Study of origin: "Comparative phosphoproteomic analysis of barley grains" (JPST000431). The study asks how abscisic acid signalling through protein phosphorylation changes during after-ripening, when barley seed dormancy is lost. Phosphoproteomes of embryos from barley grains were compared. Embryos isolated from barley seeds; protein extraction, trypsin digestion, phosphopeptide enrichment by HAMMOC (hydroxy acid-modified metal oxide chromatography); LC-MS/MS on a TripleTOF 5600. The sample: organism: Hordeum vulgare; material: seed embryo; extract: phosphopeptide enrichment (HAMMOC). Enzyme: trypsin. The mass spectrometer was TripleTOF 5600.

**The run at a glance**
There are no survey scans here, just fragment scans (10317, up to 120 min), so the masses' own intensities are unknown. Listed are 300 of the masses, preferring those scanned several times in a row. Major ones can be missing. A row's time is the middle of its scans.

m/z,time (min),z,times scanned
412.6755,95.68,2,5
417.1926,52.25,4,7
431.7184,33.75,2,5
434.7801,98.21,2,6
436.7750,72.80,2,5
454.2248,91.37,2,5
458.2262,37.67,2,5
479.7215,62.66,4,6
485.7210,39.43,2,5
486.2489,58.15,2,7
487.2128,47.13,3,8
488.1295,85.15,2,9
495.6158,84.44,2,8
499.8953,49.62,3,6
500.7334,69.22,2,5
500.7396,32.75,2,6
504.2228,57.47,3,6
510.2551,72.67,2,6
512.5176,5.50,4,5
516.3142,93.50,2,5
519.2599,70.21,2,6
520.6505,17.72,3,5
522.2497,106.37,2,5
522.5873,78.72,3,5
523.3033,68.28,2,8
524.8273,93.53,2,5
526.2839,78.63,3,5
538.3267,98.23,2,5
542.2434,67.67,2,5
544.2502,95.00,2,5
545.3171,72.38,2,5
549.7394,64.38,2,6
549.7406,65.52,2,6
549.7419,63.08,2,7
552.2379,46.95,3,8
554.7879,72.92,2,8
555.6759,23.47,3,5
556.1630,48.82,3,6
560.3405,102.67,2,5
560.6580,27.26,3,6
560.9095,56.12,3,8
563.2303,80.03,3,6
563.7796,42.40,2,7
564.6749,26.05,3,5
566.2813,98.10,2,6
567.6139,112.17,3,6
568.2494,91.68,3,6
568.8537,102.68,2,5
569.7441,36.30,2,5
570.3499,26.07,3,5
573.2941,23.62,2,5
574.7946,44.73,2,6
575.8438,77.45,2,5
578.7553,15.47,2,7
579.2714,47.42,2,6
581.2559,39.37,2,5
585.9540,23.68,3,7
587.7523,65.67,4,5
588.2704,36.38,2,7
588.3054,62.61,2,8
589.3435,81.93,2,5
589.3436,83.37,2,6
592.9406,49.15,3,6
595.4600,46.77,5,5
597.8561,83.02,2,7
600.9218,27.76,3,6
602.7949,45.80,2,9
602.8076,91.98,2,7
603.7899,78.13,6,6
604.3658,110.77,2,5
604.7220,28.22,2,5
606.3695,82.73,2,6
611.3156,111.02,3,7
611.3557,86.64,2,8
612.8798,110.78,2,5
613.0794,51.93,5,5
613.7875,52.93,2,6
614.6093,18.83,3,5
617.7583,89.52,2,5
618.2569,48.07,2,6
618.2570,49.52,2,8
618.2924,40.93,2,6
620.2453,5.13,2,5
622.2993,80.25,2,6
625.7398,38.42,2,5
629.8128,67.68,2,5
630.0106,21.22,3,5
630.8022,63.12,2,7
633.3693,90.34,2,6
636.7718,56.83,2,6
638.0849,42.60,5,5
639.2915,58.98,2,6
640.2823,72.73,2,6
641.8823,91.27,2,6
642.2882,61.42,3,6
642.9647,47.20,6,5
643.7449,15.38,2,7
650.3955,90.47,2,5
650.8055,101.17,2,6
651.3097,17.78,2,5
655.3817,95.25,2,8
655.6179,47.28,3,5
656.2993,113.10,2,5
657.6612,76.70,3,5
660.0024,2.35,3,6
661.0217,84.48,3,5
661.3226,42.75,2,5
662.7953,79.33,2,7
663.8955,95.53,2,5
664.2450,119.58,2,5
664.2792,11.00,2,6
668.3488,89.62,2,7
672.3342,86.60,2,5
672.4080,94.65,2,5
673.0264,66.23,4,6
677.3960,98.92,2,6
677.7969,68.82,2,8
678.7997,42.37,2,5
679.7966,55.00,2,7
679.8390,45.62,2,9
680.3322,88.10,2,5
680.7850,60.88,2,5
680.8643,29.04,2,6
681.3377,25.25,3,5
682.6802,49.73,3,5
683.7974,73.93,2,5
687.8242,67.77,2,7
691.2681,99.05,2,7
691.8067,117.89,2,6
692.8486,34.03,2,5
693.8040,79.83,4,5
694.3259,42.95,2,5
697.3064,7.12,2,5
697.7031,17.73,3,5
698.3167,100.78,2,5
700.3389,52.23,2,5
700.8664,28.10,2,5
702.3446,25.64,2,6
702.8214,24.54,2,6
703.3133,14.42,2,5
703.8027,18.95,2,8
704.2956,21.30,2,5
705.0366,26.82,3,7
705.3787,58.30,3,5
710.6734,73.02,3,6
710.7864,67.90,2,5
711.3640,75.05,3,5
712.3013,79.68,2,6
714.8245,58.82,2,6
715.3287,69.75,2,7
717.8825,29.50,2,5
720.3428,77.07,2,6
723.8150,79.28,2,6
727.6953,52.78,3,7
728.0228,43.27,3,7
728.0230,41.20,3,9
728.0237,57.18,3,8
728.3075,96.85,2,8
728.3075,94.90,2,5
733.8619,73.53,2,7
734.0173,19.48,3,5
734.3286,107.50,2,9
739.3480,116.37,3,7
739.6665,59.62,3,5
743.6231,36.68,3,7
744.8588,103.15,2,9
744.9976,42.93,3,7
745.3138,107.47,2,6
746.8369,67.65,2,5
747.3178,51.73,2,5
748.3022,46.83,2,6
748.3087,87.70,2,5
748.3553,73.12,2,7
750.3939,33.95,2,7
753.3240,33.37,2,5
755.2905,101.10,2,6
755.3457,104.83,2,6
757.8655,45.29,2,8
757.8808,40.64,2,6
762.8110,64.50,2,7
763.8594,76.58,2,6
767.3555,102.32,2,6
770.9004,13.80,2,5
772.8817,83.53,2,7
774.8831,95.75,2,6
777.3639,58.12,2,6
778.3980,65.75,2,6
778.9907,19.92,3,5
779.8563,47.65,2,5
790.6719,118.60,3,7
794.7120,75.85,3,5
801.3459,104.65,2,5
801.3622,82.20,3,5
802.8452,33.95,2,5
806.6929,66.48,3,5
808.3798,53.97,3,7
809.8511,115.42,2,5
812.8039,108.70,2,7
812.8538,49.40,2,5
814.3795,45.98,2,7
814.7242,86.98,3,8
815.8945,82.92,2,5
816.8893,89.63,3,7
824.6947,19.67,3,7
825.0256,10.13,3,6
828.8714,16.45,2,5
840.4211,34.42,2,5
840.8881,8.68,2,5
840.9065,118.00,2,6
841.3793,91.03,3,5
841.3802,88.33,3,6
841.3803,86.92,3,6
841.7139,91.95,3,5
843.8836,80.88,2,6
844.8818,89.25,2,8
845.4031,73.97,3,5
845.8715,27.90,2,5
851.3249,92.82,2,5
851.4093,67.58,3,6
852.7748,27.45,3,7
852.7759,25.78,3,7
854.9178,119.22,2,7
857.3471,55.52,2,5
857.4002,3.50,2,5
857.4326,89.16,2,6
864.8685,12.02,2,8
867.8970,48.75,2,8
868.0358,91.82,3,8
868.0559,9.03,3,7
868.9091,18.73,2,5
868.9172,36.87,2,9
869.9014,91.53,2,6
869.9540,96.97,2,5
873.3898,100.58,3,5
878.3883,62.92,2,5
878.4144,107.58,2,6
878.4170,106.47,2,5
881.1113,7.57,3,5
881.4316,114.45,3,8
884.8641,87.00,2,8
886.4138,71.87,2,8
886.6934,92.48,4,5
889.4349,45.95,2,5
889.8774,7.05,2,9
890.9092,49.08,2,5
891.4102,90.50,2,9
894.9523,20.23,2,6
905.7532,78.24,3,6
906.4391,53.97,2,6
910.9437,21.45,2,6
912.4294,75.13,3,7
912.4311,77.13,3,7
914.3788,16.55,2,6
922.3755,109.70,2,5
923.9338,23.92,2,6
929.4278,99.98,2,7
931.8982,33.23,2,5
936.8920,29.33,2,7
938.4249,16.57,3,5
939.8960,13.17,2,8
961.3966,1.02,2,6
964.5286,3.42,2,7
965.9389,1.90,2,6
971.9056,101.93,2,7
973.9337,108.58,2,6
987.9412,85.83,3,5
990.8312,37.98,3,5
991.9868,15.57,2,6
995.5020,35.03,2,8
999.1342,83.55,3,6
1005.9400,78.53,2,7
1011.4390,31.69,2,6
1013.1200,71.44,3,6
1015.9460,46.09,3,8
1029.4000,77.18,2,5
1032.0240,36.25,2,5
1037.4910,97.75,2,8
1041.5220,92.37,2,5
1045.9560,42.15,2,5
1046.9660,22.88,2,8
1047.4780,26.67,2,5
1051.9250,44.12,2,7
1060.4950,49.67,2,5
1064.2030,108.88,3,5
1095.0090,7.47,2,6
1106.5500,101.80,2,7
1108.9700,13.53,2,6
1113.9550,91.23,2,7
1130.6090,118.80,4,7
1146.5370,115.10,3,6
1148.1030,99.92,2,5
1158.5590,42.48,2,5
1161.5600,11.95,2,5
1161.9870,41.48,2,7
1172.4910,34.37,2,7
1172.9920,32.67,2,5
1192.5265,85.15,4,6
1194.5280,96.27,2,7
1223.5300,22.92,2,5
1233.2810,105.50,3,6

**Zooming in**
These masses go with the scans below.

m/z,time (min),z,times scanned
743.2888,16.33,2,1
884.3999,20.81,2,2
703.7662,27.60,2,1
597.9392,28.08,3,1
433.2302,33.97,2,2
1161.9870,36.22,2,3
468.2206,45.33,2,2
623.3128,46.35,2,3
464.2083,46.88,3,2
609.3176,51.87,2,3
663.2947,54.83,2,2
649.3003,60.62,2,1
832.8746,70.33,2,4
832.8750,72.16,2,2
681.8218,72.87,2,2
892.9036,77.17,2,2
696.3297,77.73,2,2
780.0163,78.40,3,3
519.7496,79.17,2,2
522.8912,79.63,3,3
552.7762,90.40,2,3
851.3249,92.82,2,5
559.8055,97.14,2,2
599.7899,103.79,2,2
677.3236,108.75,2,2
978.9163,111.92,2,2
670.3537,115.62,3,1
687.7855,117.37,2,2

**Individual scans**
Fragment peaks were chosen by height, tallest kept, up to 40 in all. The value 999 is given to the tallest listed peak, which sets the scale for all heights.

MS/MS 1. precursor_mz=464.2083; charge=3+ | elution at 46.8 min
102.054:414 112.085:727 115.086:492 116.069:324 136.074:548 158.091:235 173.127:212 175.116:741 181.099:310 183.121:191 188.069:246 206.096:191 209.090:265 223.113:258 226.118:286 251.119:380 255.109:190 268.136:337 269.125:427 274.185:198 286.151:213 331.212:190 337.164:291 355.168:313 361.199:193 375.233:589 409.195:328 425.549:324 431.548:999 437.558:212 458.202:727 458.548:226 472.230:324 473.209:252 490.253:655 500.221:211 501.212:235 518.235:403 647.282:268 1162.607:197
ID: ERS(+79.97)YERDTVR
Estimated confidence: 0.95
Fragment matches:
102.054	a1+
112.085	immonium R-NH3
136.074	immonium Y
158.091	y1-NH3+
175.116	y1+
268.136	b2-H2O+
269.125	b2-NH3+
274.185	y2+
286.151	b2+
355.168	b3-H3PO4+
375.233	y3+
431.548	prec-H3PO4+++
458.202	prec-H2O+++
490.253	y4+
518.235	b4-H3PO4+
647.282	b5-H3PO4+

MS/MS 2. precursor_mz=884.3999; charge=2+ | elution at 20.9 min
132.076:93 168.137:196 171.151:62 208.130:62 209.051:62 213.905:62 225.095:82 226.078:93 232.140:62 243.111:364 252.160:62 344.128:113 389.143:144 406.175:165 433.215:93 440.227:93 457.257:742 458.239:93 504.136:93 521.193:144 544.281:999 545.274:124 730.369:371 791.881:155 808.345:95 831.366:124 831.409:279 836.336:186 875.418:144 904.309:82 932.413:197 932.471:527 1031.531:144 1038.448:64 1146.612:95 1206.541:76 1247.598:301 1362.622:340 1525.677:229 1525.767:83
ID: NQYDTDVTTWSPQGR
Estimated confidence: 0.99
Fragment matches:
225.095	b2-H2O+
226.078	b2-NH3+
232.140	y2+
243.111	b2+
389.143	b3-NH3+
406.175	b3+
440.227	y4-NH3+
457.257	y4+
521.193	b4+
544.281	y5+
730.369	y6+
808.345	a7+
831.409	y7+
836.336	b7+
932.471	y8+
1031.531	y9+
1038.448	b9+
1247.598	y11+
1362.622	y12+
1525.677	y13+

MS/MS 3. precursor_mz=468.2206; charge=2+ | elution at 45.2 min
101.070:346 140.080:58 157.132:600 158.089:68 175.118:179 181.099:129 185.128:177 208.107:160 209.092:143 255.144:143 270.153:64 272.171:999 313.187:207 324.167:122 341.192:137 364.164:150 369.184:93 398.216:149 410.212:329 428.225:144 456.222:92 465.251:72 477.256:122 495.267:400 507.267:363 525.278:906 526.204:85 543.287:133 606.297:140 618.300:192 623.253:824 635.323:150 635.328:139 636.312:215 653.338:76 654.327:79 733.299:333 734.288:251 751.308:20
ID: AIQPSS(+79.97)PR
Estimated confidence: 0.98
Fragment matches:
101.070	immonium Q
157.132	a2+
175.118	y1+
185.128	b2+
255.144	y2-NH3+
272.171	y2+
313.187	b3+
341.192	y3-H3PO4+
428.225	y4-H3PO4+
525.278	y5-H3PO4+
526.204	y4+
623.253	y5+
653.338	y6-H3PO4+
733.299	y6-H2O+
734.288	y6-NH3+
751.308	y6+

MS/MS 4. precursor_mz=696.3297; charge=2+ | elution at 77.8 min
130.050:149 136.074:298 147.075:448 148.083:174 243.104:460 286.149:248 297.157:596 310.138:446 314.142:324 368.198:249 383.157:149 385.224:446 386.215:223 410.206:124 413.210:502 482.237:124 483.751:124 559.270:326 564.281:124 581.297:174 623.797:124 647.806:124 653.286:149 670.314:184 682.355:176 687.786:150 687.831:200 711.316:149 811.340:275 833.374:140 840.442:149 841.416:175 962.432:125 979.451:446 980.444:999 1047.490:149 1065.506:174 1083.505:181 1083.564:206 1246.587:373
ID: VGGGAAPATGTGGQYQ
Estimated confidence: 0.90
Fragment matches:
130.050	y1-NH3+
136.074	immonium Y
147.075	y1+
297.157	int. GAAP
310.138	y2+
413.210	b6+
581.297	b8+
653.286	y6+
682.355	b9+
687.831	prec-NH3++
811.340	y8+
962.432	y10-NH3+
979.451	y10+
1065.506	b14-NH3+

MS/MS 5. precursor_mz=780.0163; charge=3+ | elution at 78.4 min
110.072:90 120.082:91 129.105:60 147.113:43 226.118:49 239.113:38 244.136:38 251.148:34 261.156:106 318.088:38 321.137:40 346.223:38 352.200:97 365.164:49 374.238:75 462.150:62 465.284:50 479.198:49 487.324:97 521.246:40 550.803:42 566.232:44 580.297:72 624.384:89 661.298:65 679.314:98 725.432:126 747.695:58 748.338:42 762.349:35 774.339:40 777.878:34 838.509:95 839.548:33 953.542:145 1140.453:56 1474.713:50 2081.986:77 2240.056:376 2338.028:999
ID: SAS(+79.97)HNSLSGSDDFDLTHLLNK
Estimated confidence: 0.55
Close rivals: S(+79.97)ASHNSLSGSDDFDLTHLLNK (0.35); SASHNS(+79.97)LSGSDDFDLTHLLNK (0.05)
The fragments leave the site open.
Fragment matches for the first candidate:
110.072	immonium H
120.082	immonium F
147.113	y1+
261.156	y2+
352.200	int. LTH
365.164	b4-H3PO4+
374.238	y3+
465.284	int. LTHL
479.198	b5-H3PO4+
487.324	y4+
550.803	y9++
566.232	b6-H3PO4+
624.384	y5+
679.314	b7-H3PO4+
725.432	y6+
774.339	prec-NH3+++
838.509	y7+
953.542	y8+
1140.453	b12-H3PO4+
1474.713	y13+
2081.986	y19-H3PO4+
2338.028	prec+

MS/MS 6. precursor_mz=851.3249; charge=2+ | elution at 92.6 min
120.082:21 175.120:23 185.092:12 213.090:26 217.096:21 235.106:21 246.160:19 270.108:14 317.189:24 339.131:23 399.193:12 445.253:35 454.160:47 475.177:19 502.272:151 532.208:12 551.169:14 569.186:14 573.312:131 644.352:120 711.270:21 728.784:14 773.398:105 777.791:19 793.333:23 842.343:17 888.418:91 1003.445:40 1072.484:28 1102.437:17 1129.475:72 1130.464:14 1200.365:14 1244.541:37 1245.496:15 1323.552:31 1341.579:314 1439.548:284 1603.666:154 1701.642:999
ID: unassigned

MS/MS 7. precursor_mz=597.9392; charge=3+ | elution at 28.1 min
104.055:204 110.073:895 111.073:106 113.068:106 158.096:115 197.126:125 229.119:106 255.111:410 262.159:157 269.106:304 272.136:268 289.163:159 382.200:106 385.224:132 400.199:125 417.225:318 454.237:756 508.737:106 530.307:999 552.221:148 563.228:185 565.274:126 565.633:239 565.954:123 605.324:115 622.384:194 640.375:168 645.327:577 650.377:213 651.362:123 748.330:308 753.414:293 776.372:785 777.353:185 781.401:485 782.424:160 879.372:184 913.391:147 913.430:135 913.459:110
ID: DRLS(+79.97)PVMHMDIQGGR
Estimated confidence: 0.99
Fragment matches:
104.055	immonium M
110.073	immonium H
229.119	int. DI
255.111	b2-NH3+
269.106	int. MH
272.136	b2+
289.163	y3+
385.224	b3+
400.199	y4-NH3+
417.225	y4+
454.237	b4-H3PO4+
530.307	y5+
552.221	b4+
565.274	prec-H3PO4+++
645.327	y6+
748.330	b6+
776.372	y7+
781.401	b7-H3PO4+
879.372	b7+
913.430	y8+

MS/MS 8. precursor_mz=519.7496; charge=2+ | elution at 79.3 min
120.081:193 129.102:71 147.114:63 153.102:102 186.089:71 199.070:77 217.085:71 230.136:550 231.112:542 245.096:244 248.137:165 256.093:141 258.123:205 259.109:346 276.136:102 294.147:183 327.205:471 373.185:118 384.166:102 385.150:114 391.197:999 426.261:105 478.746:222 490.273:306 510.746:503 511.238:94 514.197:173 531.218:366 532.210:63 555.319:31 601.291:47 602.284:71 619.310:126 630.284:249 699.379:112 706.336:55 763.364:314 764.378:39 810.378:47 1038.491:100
ID: QFGSEVPM(+15.99)K
Estimated confidence: 0.99
Fragment matches:
120.081	immonium F
129.102	y1-H2O+
147.114	y1+
245.096	int. PM(+15.99)
248.137	a2+
258.123	b2-H2O+
259.109	b2-NH3+
276.136	b2+
294.147	y2+
327.205	y3-CH4SO+
373.185	y7-H2O++
391.197	y3+
490.273	y4+
510.746	prec-H2O++
511.238	prec-NH3++
531.218	b5-H2O+
532.210	b5-NH3+
601.291	y5-H2O+
602.284	y5-NH3+
619.310	y5+
630.284	b6-H2O+
706.336	y6+
763.364	y7+
1038.491	prec+

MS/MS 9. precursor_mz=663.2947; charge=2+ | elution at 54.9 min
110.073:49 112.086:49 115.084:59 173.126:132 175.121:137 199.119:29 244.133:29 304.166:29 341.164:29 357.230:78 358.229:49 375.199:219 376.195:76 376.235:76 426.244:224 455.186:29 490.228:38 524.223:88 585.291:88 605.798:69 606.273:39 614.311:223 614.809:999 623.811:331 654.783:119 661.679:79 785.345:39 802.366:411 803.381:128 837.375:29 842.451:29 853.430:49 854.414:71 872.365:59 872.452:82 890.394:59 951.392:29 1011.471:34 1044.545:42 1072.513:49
ID: SLRS(+79.97)PTNDAER
Estimated confidence: 0.98
Fragment matches:
112.086	immonium R-NH3
173.126	a2+
175.121	y1+
304.166	y2+
357.230	b3+
375.199	y3+
426.244	b4-H3PO4+
490.228	y4+
524.223	b4+
614.311	prec-H3PO4++
654.783	prec-NH3++
785.345	y7-NH3+
802.366	y7+
853.430	b8-H3PO4+
951.392	b8+

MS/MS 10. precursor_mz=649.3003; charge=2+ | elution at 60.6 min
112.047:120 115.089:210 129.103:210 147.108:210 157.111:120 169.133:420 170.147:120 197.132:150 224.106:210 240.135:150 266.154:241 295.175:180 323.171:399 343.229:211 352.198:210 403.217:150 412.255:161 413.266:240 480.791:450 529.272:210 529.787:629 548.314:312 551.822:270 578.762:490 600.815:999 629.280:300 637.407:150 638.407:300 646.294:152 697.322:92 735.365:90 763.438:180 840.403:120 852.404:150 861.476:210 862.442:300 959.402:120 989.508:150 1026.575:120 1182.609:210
ID: AAPVGS(+79.97)PKS(+79.97)PVK
Estimated confidence: 0.90
Fragment matches:
129.103	y1-H2O+
240.135	b3+
343.229	y3+
412.255	y4-H3PO4+
529.272	y10-H3PO4++
637.407	y6-H3PO4+
735.365	y6+
959.402	y8+

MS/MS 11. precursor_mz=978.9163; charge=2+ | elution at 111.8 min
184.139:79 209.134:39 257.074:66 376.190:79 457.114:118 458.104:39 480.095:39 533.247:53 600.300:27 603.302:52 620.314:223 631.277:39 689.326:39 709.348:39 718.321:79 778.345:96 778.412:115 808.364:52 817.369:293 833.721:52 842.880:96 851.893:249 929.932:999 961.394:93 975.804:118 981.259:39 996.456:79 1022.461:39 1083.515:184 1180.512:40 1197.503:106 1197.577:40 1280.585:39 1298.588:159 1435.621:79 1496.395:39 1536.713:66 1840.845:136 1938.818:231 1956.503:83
ID: VGS(+79.97)PTHTNSSMGTPFSNR
Estimated confidence: 0.95
Fragment matches:
376.190	y3+
533.247	y10-H2O++
620.314	y5+
718.321	y13++
808.364	y15-H2O++
817.369	y15++
842.880	b17-H3PO4++
851.893	y16-H3PO4++
929.932	prec-H3PO4++
961.394	b9+
996.456	y9+
1180.512	y11-NH3+
1280.585	y12-H2O+
1298.588	y12+
1435.621	y13+
1536.713	y14+

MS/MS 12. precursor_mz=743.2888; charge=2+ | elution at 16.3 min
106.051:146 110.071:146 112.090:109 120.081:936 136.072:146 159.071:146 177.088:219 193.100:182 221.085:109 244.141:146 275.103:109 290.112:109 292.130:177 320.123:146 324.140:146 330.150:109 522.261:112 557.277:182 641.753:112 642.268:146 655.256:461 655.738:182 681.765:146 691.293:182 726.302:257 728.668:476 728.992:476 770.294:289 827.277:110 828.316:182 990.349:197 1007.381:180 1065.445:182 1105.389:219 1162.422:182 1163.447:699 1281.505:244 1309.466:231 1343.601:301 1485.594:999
ID: RSPY(+79.97)ADGYDGFAS
Estimated confidence: 0.85
Close rivals: RSPYADGY(+79.97)DGFAS (0.05)
The fragments leave the site open.
Fragment matches for the first candidate:
106.051	y1+
120.081	immonium F
177.088	y2+
244.141	b2+
320.123	int. DGF
655.256	b5+
681.765	b12-H2O++
770.294	b6+
1105.389	b9+
1162.422	b10+
1281.505	a11+
1309.466	b11+

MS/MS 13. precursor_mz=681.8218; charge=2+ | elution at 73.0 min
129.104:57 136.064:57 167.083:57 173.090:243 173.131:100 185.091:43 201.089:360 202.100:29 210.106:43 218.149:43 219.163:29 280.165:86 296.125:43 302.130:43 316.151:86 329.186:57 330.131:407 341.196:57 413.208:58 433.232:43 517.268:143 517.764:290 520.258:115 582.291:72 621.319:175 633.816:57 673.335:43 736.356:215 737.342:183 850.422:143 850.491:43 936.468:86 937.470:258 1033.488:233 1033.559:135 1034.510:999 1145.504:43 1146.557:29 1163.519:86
ID: AEEPSLDTSSQAK
Estimated confidence: 0.99
Fragment matches:
129.104	y1-H2O+
173.090	a2+
201.089	b2+
218.149	y2+
302.130	a3+
316.151	int. SLD
329.186	y3-NH3+
330.131	b3+
413.208	int. PSLD
517.268	y10++
621.319	y6+
736.356	y7+
936.468	y9+
1145.504	b11+

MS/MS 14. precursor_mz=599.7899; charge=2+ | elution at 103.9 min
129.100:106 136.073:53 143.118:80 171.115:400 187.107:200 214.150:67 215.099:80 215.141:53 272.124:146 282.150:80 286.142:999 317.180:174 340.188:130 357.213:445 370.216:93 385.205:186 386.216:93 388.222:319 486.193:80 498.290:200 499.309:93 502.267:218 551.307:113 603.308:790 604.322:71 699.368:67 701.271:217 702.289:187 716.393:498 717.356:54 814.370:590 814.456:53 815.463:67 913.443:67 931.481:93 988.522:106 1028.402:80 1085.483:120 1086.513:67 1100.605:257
ID: LGDVLTNAST(+79.97)K
Estimated confidence: 0.65
Close rivals: LGDVLTNAS(+79.97)TK (0.35)
The fragments leave the site open.
Fragment matches for the first candidate:
129.100	y1-H2O+
143.118	a2+
171.115	b2+
272.124	int. GDV
286.142	b3+
317.180	y3-H3PO4+
357.213	a4+
385.205	b4+
388.222	y4-H3PO4+
486.193	y4+
498.290	b5+
502.267	y5-H3PO4+
603.308	y6-H3PO4+
716.393	y7-H3PO4+
814.370	y7+
815.463	y8-H3PO4+
913.443	y8+
1085.483	y10+

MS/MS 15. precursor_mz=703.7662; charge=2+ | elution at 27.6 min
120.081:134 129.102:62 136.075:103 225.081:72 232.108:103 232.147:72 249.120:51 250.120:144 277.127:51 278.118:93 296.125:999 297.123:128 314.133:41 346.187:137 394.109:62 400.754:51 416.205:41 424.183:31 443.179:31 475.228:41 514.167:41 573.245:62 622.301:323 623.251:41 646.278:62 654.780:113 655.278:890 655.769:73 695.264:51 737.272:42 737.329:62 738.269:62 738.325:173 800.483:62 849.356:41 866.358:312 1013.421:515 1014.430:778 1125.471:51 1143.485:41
ID: S(+79.97)PEFEDFENGR
Estimated confidence: 0.99
Fragment matches:
120.081	immonium F
296.125	b3-H3PO4+
346.187	y3+
394.109	b3+
475.228	y4+
622.301	y5+
654.780	prec-H3PO4++
695.264	prec-NH3++
737.329	y6+
849.356	y7-NH3+
866.358	y7+
1013.421	y8+
1125.471	y9-NH3+

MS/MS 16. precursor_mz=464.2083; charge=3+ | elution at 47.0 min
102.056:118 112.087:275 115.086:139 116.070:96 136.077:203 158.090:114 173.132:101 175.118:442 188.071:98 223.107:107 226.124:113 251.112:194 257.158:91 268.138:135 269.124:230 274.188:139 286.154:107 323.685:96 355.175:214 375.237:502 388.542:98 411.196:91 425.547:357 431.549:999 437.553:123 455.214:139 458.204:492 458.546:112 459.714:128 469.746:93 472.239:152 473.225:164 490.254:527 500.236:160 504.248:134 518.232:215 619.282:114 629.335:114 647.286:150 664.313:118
The same precursor as scan 1 and at about the same time. Recurring here: scan 1's b2+, y1+, y2+, y3+ and y4+.
ID: ERS(+79.97)YERDTVR
Estimated confidence: 0.99
Fragment matches:
102.056	a1+
112.087	immonium R-NH3
136.077	immonium Y
158.090	y1-NH3+
175.118	y1+
257.158	y2-NH3+
268.138	b2-H2O+
269.124	b2-NH3+
274.188	y2+
286.154	b2+
323.685	y5++
355.175	b3-H3PO4+
375.237	y3+
431.549	prec-H3PO4+++
458.204	prec-H2O+++
459.714	b7-H3PO4++
469.746	y7++
490.254	y4+
504.248	y8-H3PO4++
518.232	b4-H3PO4+
629.335	y5-NH3+
647.286	b5-H3PO4+

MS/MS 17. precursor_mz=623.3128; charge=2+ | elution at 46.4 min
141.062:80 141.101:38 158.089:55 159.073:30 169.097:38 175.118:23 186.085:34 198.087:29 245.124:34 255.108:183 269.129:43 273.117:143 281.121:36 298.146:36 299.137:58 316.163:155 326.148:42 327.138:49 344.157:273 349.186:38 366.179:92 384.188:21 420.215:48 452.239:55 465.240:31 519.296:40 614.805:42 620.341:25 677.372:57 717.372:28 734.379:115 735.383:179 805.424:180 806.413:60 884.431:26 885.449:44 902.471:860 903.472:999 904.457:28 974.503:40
ID: GTNAPAGGTVASSR
Estimated confidence: 0.99
Fragment matches:
141.101	int. AP-CO
169.097	int. AP
175.118	y1+
186.085	int. NA
245.124	a3+
255.108	b3-H2O+
273.117	b3+
316.163	a4+
326.148	b4-H2O+
344.157	b4+
349.186	y3+
384.188	int. TNAP
420.215	y4+
519.296	y5+
614.805	prec-NH3++
620.341	y6+
734.379	y8+
805.424	y9+
885.449	y10-NH3+
902.471	y10+

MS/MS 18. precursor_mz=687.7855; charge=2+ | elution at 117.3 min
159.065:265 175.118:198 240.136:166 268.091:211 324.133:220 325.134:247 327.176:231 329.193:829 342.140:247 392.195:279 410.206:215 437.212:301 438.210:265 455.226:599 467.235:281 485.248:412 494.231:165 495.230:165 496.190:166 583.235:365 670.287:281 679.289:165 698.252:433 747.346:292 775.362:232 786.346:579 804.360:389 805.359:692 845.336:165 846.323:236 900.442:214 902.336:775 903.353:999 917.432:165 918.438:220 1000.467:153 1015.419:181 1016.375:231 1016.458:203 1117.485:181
ID: GGGSTLGFDSS(+79.97)PGR
Estimated confidence: 0.95
Fragment matches:
175.118	y1+
329.193	y3+
342.140	b5-H2O+
455.226	b6-H2O+
485.248	y5-H3PO4+
496.190	y4+
698.252	y6+
747.346	y7-H3PO4+
804.360	y8-H3PO4+
902.336	y8+
1015.419	y9+

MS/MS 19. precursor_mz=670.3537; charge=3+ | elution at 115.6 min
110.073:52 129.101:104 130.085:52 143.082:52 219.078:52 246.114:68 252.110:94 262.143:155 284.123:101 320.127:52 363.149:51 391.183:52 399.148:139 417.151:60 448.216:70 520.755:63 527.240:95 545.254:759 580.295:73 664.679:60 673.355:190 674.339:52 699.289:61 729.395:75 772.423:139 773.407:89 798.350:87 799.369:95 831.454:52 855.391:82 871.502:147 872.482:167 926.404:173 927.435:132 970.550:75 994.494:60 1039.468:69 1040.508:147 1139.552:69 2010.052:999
ID: SMTQHNVGALVVVKPGEDK
Estimated confidence: 0.99
Fragment matches:
110.073	immonium H
129.101	y1-H2O+
130.085	y1-NH3+
219.078	b2+
252.110	int. HN
262.143	y2+
284.123	b5-H2O++
320.127	b3+
391.183	y3+
399.148	int. PGED
527.240	y5-H2O+
545.254	y5+
664.679	prec-NH3+++
673.355	y6+
699.289	b6+
772.423	y7+
798.350	b7+
855.391	b8+
871.502	y8+
926.404	b9+
970.550	y9+

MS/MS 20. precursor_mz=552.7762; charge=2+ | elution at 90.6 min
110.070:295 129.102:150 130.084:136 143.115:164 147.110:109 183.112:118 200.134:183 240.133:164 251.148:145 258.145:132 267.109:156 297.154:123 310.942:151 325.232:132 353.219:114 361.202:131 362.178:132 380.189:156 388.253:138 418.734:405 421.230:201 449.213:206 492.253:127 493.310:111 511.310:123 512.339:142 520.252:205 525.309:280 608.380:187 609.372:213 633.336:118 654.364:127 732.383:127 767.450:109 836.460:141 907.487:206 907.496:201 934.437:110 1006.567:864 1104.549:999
ID: VAS(+79.97)LEHLQK
Estimated confidence: 0.99
Fragment matches:
110.070	immonium H
129.102	y1-H2O+
130.084	y1-NH3+
143.115	a2+
240.133	b3-H3PO4+
258.145	y2-NH3+
353.219	b4-H3PO4+
388.253	y3+
418.734	y7-H3PO4++
525.309	y4+
654.364	y5+
767.450	y6+
836.460	y7-H3PO4+
907.496	y8-H3PO4+
934.437	y7+
1104.549	prec+

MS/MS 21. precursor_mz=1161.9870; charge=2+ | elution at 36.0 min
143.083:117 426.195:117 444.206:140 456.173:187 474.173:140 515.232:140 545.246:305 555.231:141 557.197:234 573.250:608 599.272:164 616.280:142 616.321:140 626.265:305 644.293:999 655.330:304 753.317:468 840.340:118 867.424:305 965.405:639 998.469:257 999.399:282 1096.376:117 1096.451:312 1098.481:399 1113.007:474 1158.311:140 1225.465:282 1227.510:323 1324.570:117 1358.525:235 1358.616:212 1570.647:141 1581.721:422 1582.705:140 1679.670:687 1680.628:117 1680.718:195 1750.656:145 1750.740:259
ID: AAESDVAPEEVEMPDPVS(+79.97)ENK
Estimated confidence: 0.90
Fragment matches:
143.083	b2+
456.173	b5-H2O+
555.231	b6-H2O+
557.197	y4+
573.250	b6+
644.293	b7+
655.330	y6-H3PO4+
753.317	y6+
840.340	y14++
867.424	y8-H3PO4+
965.405	y8+
998.469	y9-H3PO4+
1096.451	y9+
1098.481	b11+
1113.007	prec-H3PO4++
1225.465	y10+
1324.570	y11+
1570.647	b15+
1581.721	y14-H3PO4+
1679.670	y14+
1750.740	y15+

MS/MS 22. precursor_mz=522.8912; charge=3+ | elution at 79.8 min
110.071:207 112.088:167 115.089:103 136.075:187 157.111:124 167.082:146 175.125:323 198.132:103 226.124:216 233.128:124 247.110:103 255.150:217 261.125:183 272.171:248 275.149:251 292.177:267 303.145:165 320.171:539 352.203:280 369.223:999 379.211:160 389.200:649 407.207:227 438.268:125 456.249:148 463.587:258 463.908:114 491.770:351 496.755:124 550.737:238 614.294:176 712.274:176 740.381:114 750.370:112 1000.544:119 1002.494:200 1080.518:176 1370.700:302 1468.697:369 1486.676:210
ID: RYS(+79.97)PQYRS(+79.97)PPR
Estimated confidence: 0.95
Fragment matches:
136.075	immonium Y
272.171	y2+
292.177	a2+
303.145	b2-NH3+
320.171	b2+
352.203	y3-NH3+
369.223	y3+
379.211	y6-H3PO4++
491.770	y8-H3PO4++
550.737	b8-H3PO4++
614.294	b5-H3PO4+
712.274	b5+

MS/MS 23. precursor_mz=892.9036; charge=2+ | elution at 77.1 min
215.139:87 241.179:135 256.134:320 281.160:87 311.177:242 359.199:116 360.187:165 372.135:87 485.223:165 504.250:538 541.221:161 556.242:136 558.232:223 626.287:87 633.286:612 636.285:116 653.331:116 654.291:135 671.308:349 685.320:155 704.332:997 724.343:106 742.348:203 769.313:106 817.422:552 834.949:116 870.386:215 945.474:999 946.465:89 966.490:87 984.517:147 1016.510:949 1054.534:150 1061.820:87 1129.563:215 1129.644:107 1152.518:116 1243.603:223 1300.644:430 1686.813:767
ID: S(+79.97)VSMGNLAQLAEGSGGAR
Estimated confidence: 0.80
Close rivals: SVS(+79.97)MGNLAQLAEGSGGAR (0.20)
The fragments leave the site open.
Fragment matches for the first candidate:
256.134	b3-H3PO4+
504.250	y6+
558.232	b6-H3PO4+
633.286	y7+
671.308	b7-H3PO4+
704.332	y8+
742.348	b8-H3PO4+
817.422	y9+
945.474	y10+
1016.510	y11+
1054.534	b11-H3PO4+
1152.518	b11+
1300.644	y14+

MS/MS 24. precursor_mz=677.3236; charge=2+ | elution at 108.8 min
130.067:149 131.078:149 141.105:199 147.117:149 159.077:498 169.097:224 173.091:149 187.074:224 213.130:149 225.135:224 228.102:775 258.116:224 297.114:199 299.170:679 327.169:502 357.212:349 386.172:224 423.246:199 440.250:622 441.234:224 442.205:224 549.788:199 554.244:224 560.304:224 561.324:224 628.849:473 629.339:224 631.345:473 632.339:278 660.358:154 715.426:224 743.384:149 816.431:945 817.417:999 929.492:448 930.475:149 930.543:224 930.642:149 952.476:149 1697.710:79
ID: TGS(+79.97)VLGQAGEQVK
Estimated confidence: 0.98
Fragment matches:
159.077	b2+
228.102	b3-H3PO4+
299.170	int. LGQ
327.169	b4-H3PO4+
357.212	y3-NH3+
386.172	int. QAGE
440.250	b5-H3PO4+
560.304	y5+
631.345	y6+
816.431	y8+
929.492	y9+

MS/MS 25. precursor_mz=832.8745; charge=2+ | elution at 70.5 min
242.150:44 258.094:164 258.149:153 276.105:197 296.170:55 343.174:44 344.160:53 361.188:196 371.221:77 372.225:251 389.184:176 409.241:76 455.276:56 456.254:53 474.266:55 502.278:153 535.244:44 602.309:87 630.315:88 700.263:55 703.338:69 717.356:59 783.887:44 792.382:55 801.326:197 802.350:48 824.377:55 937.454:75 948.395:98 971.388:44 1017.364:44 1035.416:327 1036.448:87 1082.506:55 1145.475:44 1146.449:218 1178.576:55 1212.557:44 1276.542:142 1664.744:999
ID: MSGLLQSFTM(+15.99)T(+79.97)PQK
Estimated confidence: 0.90
Close rivals: MSGLLQSFT(+79.97)M(+15.99)TPQK (0.10)
The fragments leave the site open.
Fragment matches for the first candidate:
242.150	int. LQ
258.094	b3-H2O+
258.149	y2-NH3+
276.105	b3+
361.188	a4+
372.225	y3+
389.184	b4+
502.278	b5+
700.263	y5+
703.338	y6-H3PO4+
717.356	b7+
783.887	prec-H3PO4++
801.326	y6+
824.377	prec-NH3++
937.454	y8-H3PO4+
948.395	y7+
1035.416	y8+
1145.475	y9-H2O+
1146.449	y9-NH3+
1178.576	y10-H3PO4+
1212.557	y10-CH4SO+
1276.542	y10+
1664.744	prec+

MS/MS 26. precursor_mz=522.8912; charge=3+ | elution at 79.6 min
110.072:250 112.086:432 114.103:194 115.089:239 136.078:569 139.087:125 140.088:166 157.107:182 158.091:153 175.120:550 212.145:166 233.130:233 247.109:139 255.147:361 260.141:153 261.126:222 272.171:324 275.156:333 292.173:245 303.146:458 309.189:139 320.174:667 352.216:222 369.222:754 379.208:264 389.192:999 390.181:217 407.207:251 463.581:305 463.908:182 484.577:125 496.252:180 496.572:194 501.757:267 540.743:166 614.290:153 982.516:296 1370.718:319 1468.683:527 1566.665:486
The same precursor as scan 22 and at about the same time. The peaks in common include that scan's b2+, y2+ and y3+.
ID: RYS(+79.97)PQYRS(+79.97)PPR
Estimated confidence: 0.55
Close rivals: RYSPQY(+79.97)RS(+79.97)PPR (0.40)
The fragments leave the site open.
Fragment matches for the first candidate:
112.086	immonium R-NH3
136.078	immonium Y
157.107	y1-H2O+
158.091	y1-NH3+
175.120	y1+
255.147	y2-NH3+
272.171	y2+
292.173	a2+
303.146	b2-NH3+
320.174	b2+
369.222	y3+
379.208	y6-H3PO4++
389.192	b3-H3PO4+
540.743	y8++
982.516	y8-H3PO4+
1566.665	prec+

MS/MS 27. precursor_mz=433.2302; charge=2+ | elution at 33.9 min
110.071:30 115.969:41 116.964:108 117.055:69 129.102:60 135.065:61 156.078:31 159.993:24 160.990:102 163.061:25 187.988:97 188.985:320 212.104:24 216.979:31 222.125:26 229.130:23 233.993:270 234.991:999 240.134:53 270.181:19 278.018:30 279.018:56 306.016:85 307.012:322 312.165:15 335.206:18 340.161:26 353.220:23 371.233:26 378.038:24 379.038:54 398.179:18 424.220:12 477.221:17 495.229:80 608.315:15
ID: EKLPGGQH
Estimated confidence: 0.90
Fragment matches:
110.071	immonium H
156.078	y1+
240.134	b2-H2O+
353.220	b3-H2O+
371.233	b3+
398.179	y4+
424.220	prec-H2O++
495.229	y5+
608.315	y6+

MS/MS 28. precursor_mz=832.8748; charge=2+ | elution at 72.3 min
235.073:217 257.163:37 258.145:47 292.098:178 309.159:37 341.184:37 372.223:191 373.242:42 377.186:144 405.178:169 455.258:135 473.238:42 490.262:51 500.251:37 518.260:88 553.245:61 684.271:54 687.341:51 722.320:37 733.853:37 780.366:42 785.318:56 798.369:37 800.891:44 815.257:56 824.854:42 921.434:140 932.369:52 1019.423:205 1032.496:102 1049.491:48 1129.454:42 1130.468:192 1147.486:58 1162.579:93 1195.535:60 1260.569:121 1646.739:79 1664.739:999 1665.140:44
ID: M(+15.99)SGLLQSFTMT(+79.97)PQK
Estimated confidence: 0.98
Fragment matches:
235.073	b2+
258.145	y2-NH3+
292.098	b3+
341.184	b4-CH4SO+
372.223	y3+
377.186	a4+
405.178	b4+
455.258	y4-H3PO4+
500.251	b5-H2O+
518.260	b5+
553.245	y4+
684.271	y5+
687.341	y11++
785.318	y6+
921.434	y8-H3PO4+
1019.423	y8+
1049.491	y9-H3PO4+
1129.454	y9-H2O+
1130.468	y9-NH3+
1147.486	y9+
1162.579	y10-H3PO4+
1195.535	b11-H3PO4+
1260.569	y10+
1664.739	prec+

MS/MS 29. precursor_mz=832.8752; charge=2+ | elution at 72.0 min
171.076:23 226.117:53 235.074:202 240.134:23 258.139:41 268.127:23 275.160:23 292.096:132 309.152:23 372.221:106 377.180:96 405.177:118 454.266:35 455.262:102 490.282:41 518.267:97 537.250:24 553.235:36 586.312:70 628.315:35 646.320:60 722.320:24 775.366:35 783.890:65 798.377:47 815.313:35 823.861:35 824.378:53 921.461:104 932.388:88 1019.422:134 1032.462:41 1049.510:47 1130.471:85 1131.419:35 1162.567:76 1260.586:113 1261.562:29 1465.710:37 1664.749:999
Same precursor as scan 28 and at about the same time. Recurring here: that scan's b2+, b3+, b4+, b5+, y3+, y4+, y8+ and y10+.
ID: M(+15.99)SGLLQSFTMT(+79.97)PQK
Estimated confidence: 0.99
Fragment matches:
171.076	b2-CH4SO+
226.117	int. PQ
235.074	b2+
292.096	b3+
372.221	y3+
405.177	b4+
454.266	b5-CH4SO+
455.262	y4-H3PO4+
518.267	b5+
553.235	y4+
586.312	y5-H3PO4+
628.315	b6-H2O+
646.320	b6+
783.890	prec-H3PO4++
823.861	prec-H2O++
921.461	y8-H3PO4+
932.388	y7+
1019.422	y8+
1049.510	y9-H3PO4+
1130.471	y9-NH3+
1260.586	y10+

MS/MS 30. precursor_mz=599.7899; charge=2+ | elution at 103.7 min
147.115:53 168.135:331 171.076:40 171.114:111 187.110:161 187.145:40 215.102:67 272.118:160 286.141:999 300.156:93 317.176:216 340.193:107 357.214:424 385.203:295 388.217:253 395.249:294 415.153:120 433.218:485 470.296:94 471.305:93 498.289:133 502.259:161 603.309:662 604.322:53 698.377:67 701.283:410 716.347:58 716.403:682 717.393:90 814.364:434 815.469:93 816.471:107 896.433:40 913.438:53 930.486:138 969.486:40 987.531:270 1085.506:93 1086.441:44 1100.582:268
ID: LGDVLTNAST(+79.97)K
Estimated confidence: 0.60
Close rivals: LGDVLTNAS(+79.97)TK (0.40)
The fragments leave the site open.
Fragment matches for the first candidate:
147.115	y1+
171.114	b2+
215.102	int. DV
286.141	b3+
317.176	y3-H3PO4+
357.214	a4+
385.203	b4+
388.217	y4-H3PO4+
415.153	y3+
470.296	a5+
498.289	b5+
502.259	y5-H3PO4+
603.309	y6-H3PO4+
701.283	y6+
716.403	y7-H3PO4+
814.364	y7+
815.469	y8-H3PO4+
913.438	y8+
930.486	y9-H3PO4+
1085.506	y10+

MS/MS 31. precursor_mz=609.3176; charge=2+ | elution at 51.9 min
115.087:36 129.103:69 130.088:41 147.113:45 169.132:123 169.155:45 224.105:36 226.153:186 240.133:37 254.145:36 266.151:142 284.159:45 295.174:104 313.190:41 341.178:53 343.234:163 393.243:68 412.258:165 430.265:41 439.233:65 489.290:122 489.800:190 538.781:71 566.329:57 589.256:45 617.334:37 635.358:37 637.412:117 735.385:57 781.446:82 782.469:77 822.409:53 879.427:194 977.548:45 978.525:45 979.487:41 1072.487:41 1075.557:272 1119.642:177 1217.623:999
Relative to scan 10, the neutral mass is about 79.97 Da lighter. The peaks in common include scan 10's b3+ and y3+. Shifted by that mass: that scan's y8+ to 879.427.
ID: AAPVGSPKS(+79.97)PVK
Estimated confidence: 0.95
Close rivals: AAPVGS(+79.97)PKSPVK (0.05)
The fragments leave the site open.
Fragment matches for the first candidate:
115.087	a2+
129.103	y1-H2O+
130.088	y1-NH3+
147.113	y1+
240.133	b3+
343.234	y3+
412.258	y4-H3PO4+
489.290	y10-H3PO4++
566.329	int. PVGSPK
637.412	y6-H3PO4+
735.385	y6+
781.446	y8-H3PO4+
822.409	y7+
879.427	y8+
1075.557	y10+
1217.623	prec+

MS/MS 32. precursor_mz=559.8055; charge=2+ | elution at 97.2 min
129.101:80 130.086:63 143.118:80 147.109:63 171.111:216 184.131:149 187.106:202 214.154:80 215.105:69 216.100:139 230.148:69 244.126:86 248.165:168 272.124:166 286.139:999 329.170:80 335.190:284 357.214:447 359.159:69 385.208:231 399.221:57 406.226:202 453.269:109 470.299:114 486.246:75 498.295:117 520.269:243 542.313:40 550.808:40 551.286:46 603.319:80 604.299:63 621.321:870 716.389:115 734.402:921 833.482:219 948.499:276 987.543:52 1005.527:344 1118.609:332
ID: LGDVLTNASTK
Estimated confidence: 0.99
Fragment matches:
129.101	y1-H2O+
130.086	y1-NH3+
143.118	a2+
171.111	b2+
216.100	int. TN
230.148	y2-H2O+
248.165	y2+
272.124	int. GDV
286.139	b3+
335.190	y3+
357.214	a4+
385.208	b4+
406.226	y4+
470.299	a5+
498.295	b5+
520.269	y5+
550.808	prec-H2O++
551.286	prec-NH3++
603.319	y6-H2O+
604.299	y6-NH3+
621.321	y6+
716.389	y7-H2O+
734.402	y7+
833.482	y8+
948.499	y9+
1005.527	y10+
1118.609	prec+

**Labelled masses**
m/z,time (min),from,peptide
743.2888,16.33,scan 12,RSPY(+79.97)ADGYDGFAS (site uncertain)
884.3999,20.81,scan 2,NQYDTDVTTWSPQGR
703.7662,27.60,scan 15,S(+79.97)PEFEDFENGR
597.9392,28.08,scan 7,DRLS(+79.97)PVMHMDIQGGR
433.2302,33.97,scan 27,EKLPGGQH
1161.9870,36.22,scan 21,AAESDVAPEEVEMPDPVS(+79.97)ENK
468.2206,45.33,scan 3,AIQPSS(+79.97)PR
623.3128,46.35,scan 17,GTNAPAGGTVASSR
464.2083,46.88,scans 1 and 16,ERS(+79.97)YERDTVR
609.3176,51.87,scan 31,AAPVGSPKS(+79.97)PVK (site uncertain)
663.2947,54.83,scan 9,SLRS(+79.97)PTNDAER
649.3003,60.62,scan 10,AAPVGS(+79.97)PKS(+79.97)PVK
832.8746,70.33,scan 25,MSGLLQSFTM(+15.99)T(+79.97)PQK (site uncertain)
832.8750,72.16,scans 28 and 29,M(+15.99)SGLLQSFTMT(+79.97)PQK
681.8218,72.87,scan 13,AEEPSLDTSSQAK
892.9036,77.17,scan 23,S(+79.97)VSMGNLAQLAEGSGGAR (site uncertain)
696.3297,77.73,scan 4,VGGGAAPATGTGGQYQ
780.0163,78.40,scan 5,SAS(+79.97)HNSLSGSDDFDLTHLLNK (site uncertain)
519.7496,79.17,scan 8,QFGSEVPM(+15.99)K
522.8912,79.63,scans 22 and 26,RYS(+79.97)PQYRS(+79.97)PPR
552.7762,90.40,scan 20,VAS(+79.97)LEHLQK
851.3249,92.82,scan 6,unknown
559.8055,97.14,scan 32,LGDVLTNASTK
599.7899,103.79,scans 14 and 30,LGDVLTNAST(+79.97)K (site uncertain)
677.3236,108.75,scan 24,TGS(+79.97)VLGQAGEQVK
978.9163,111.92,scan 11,VGS(+79.97)PTHTNSSMGTPFSNR
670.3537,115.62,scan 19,SMTQHNVGALVVVKPGEDK
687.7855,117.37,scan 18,GGGSTLGFDSS(+79.97)PGR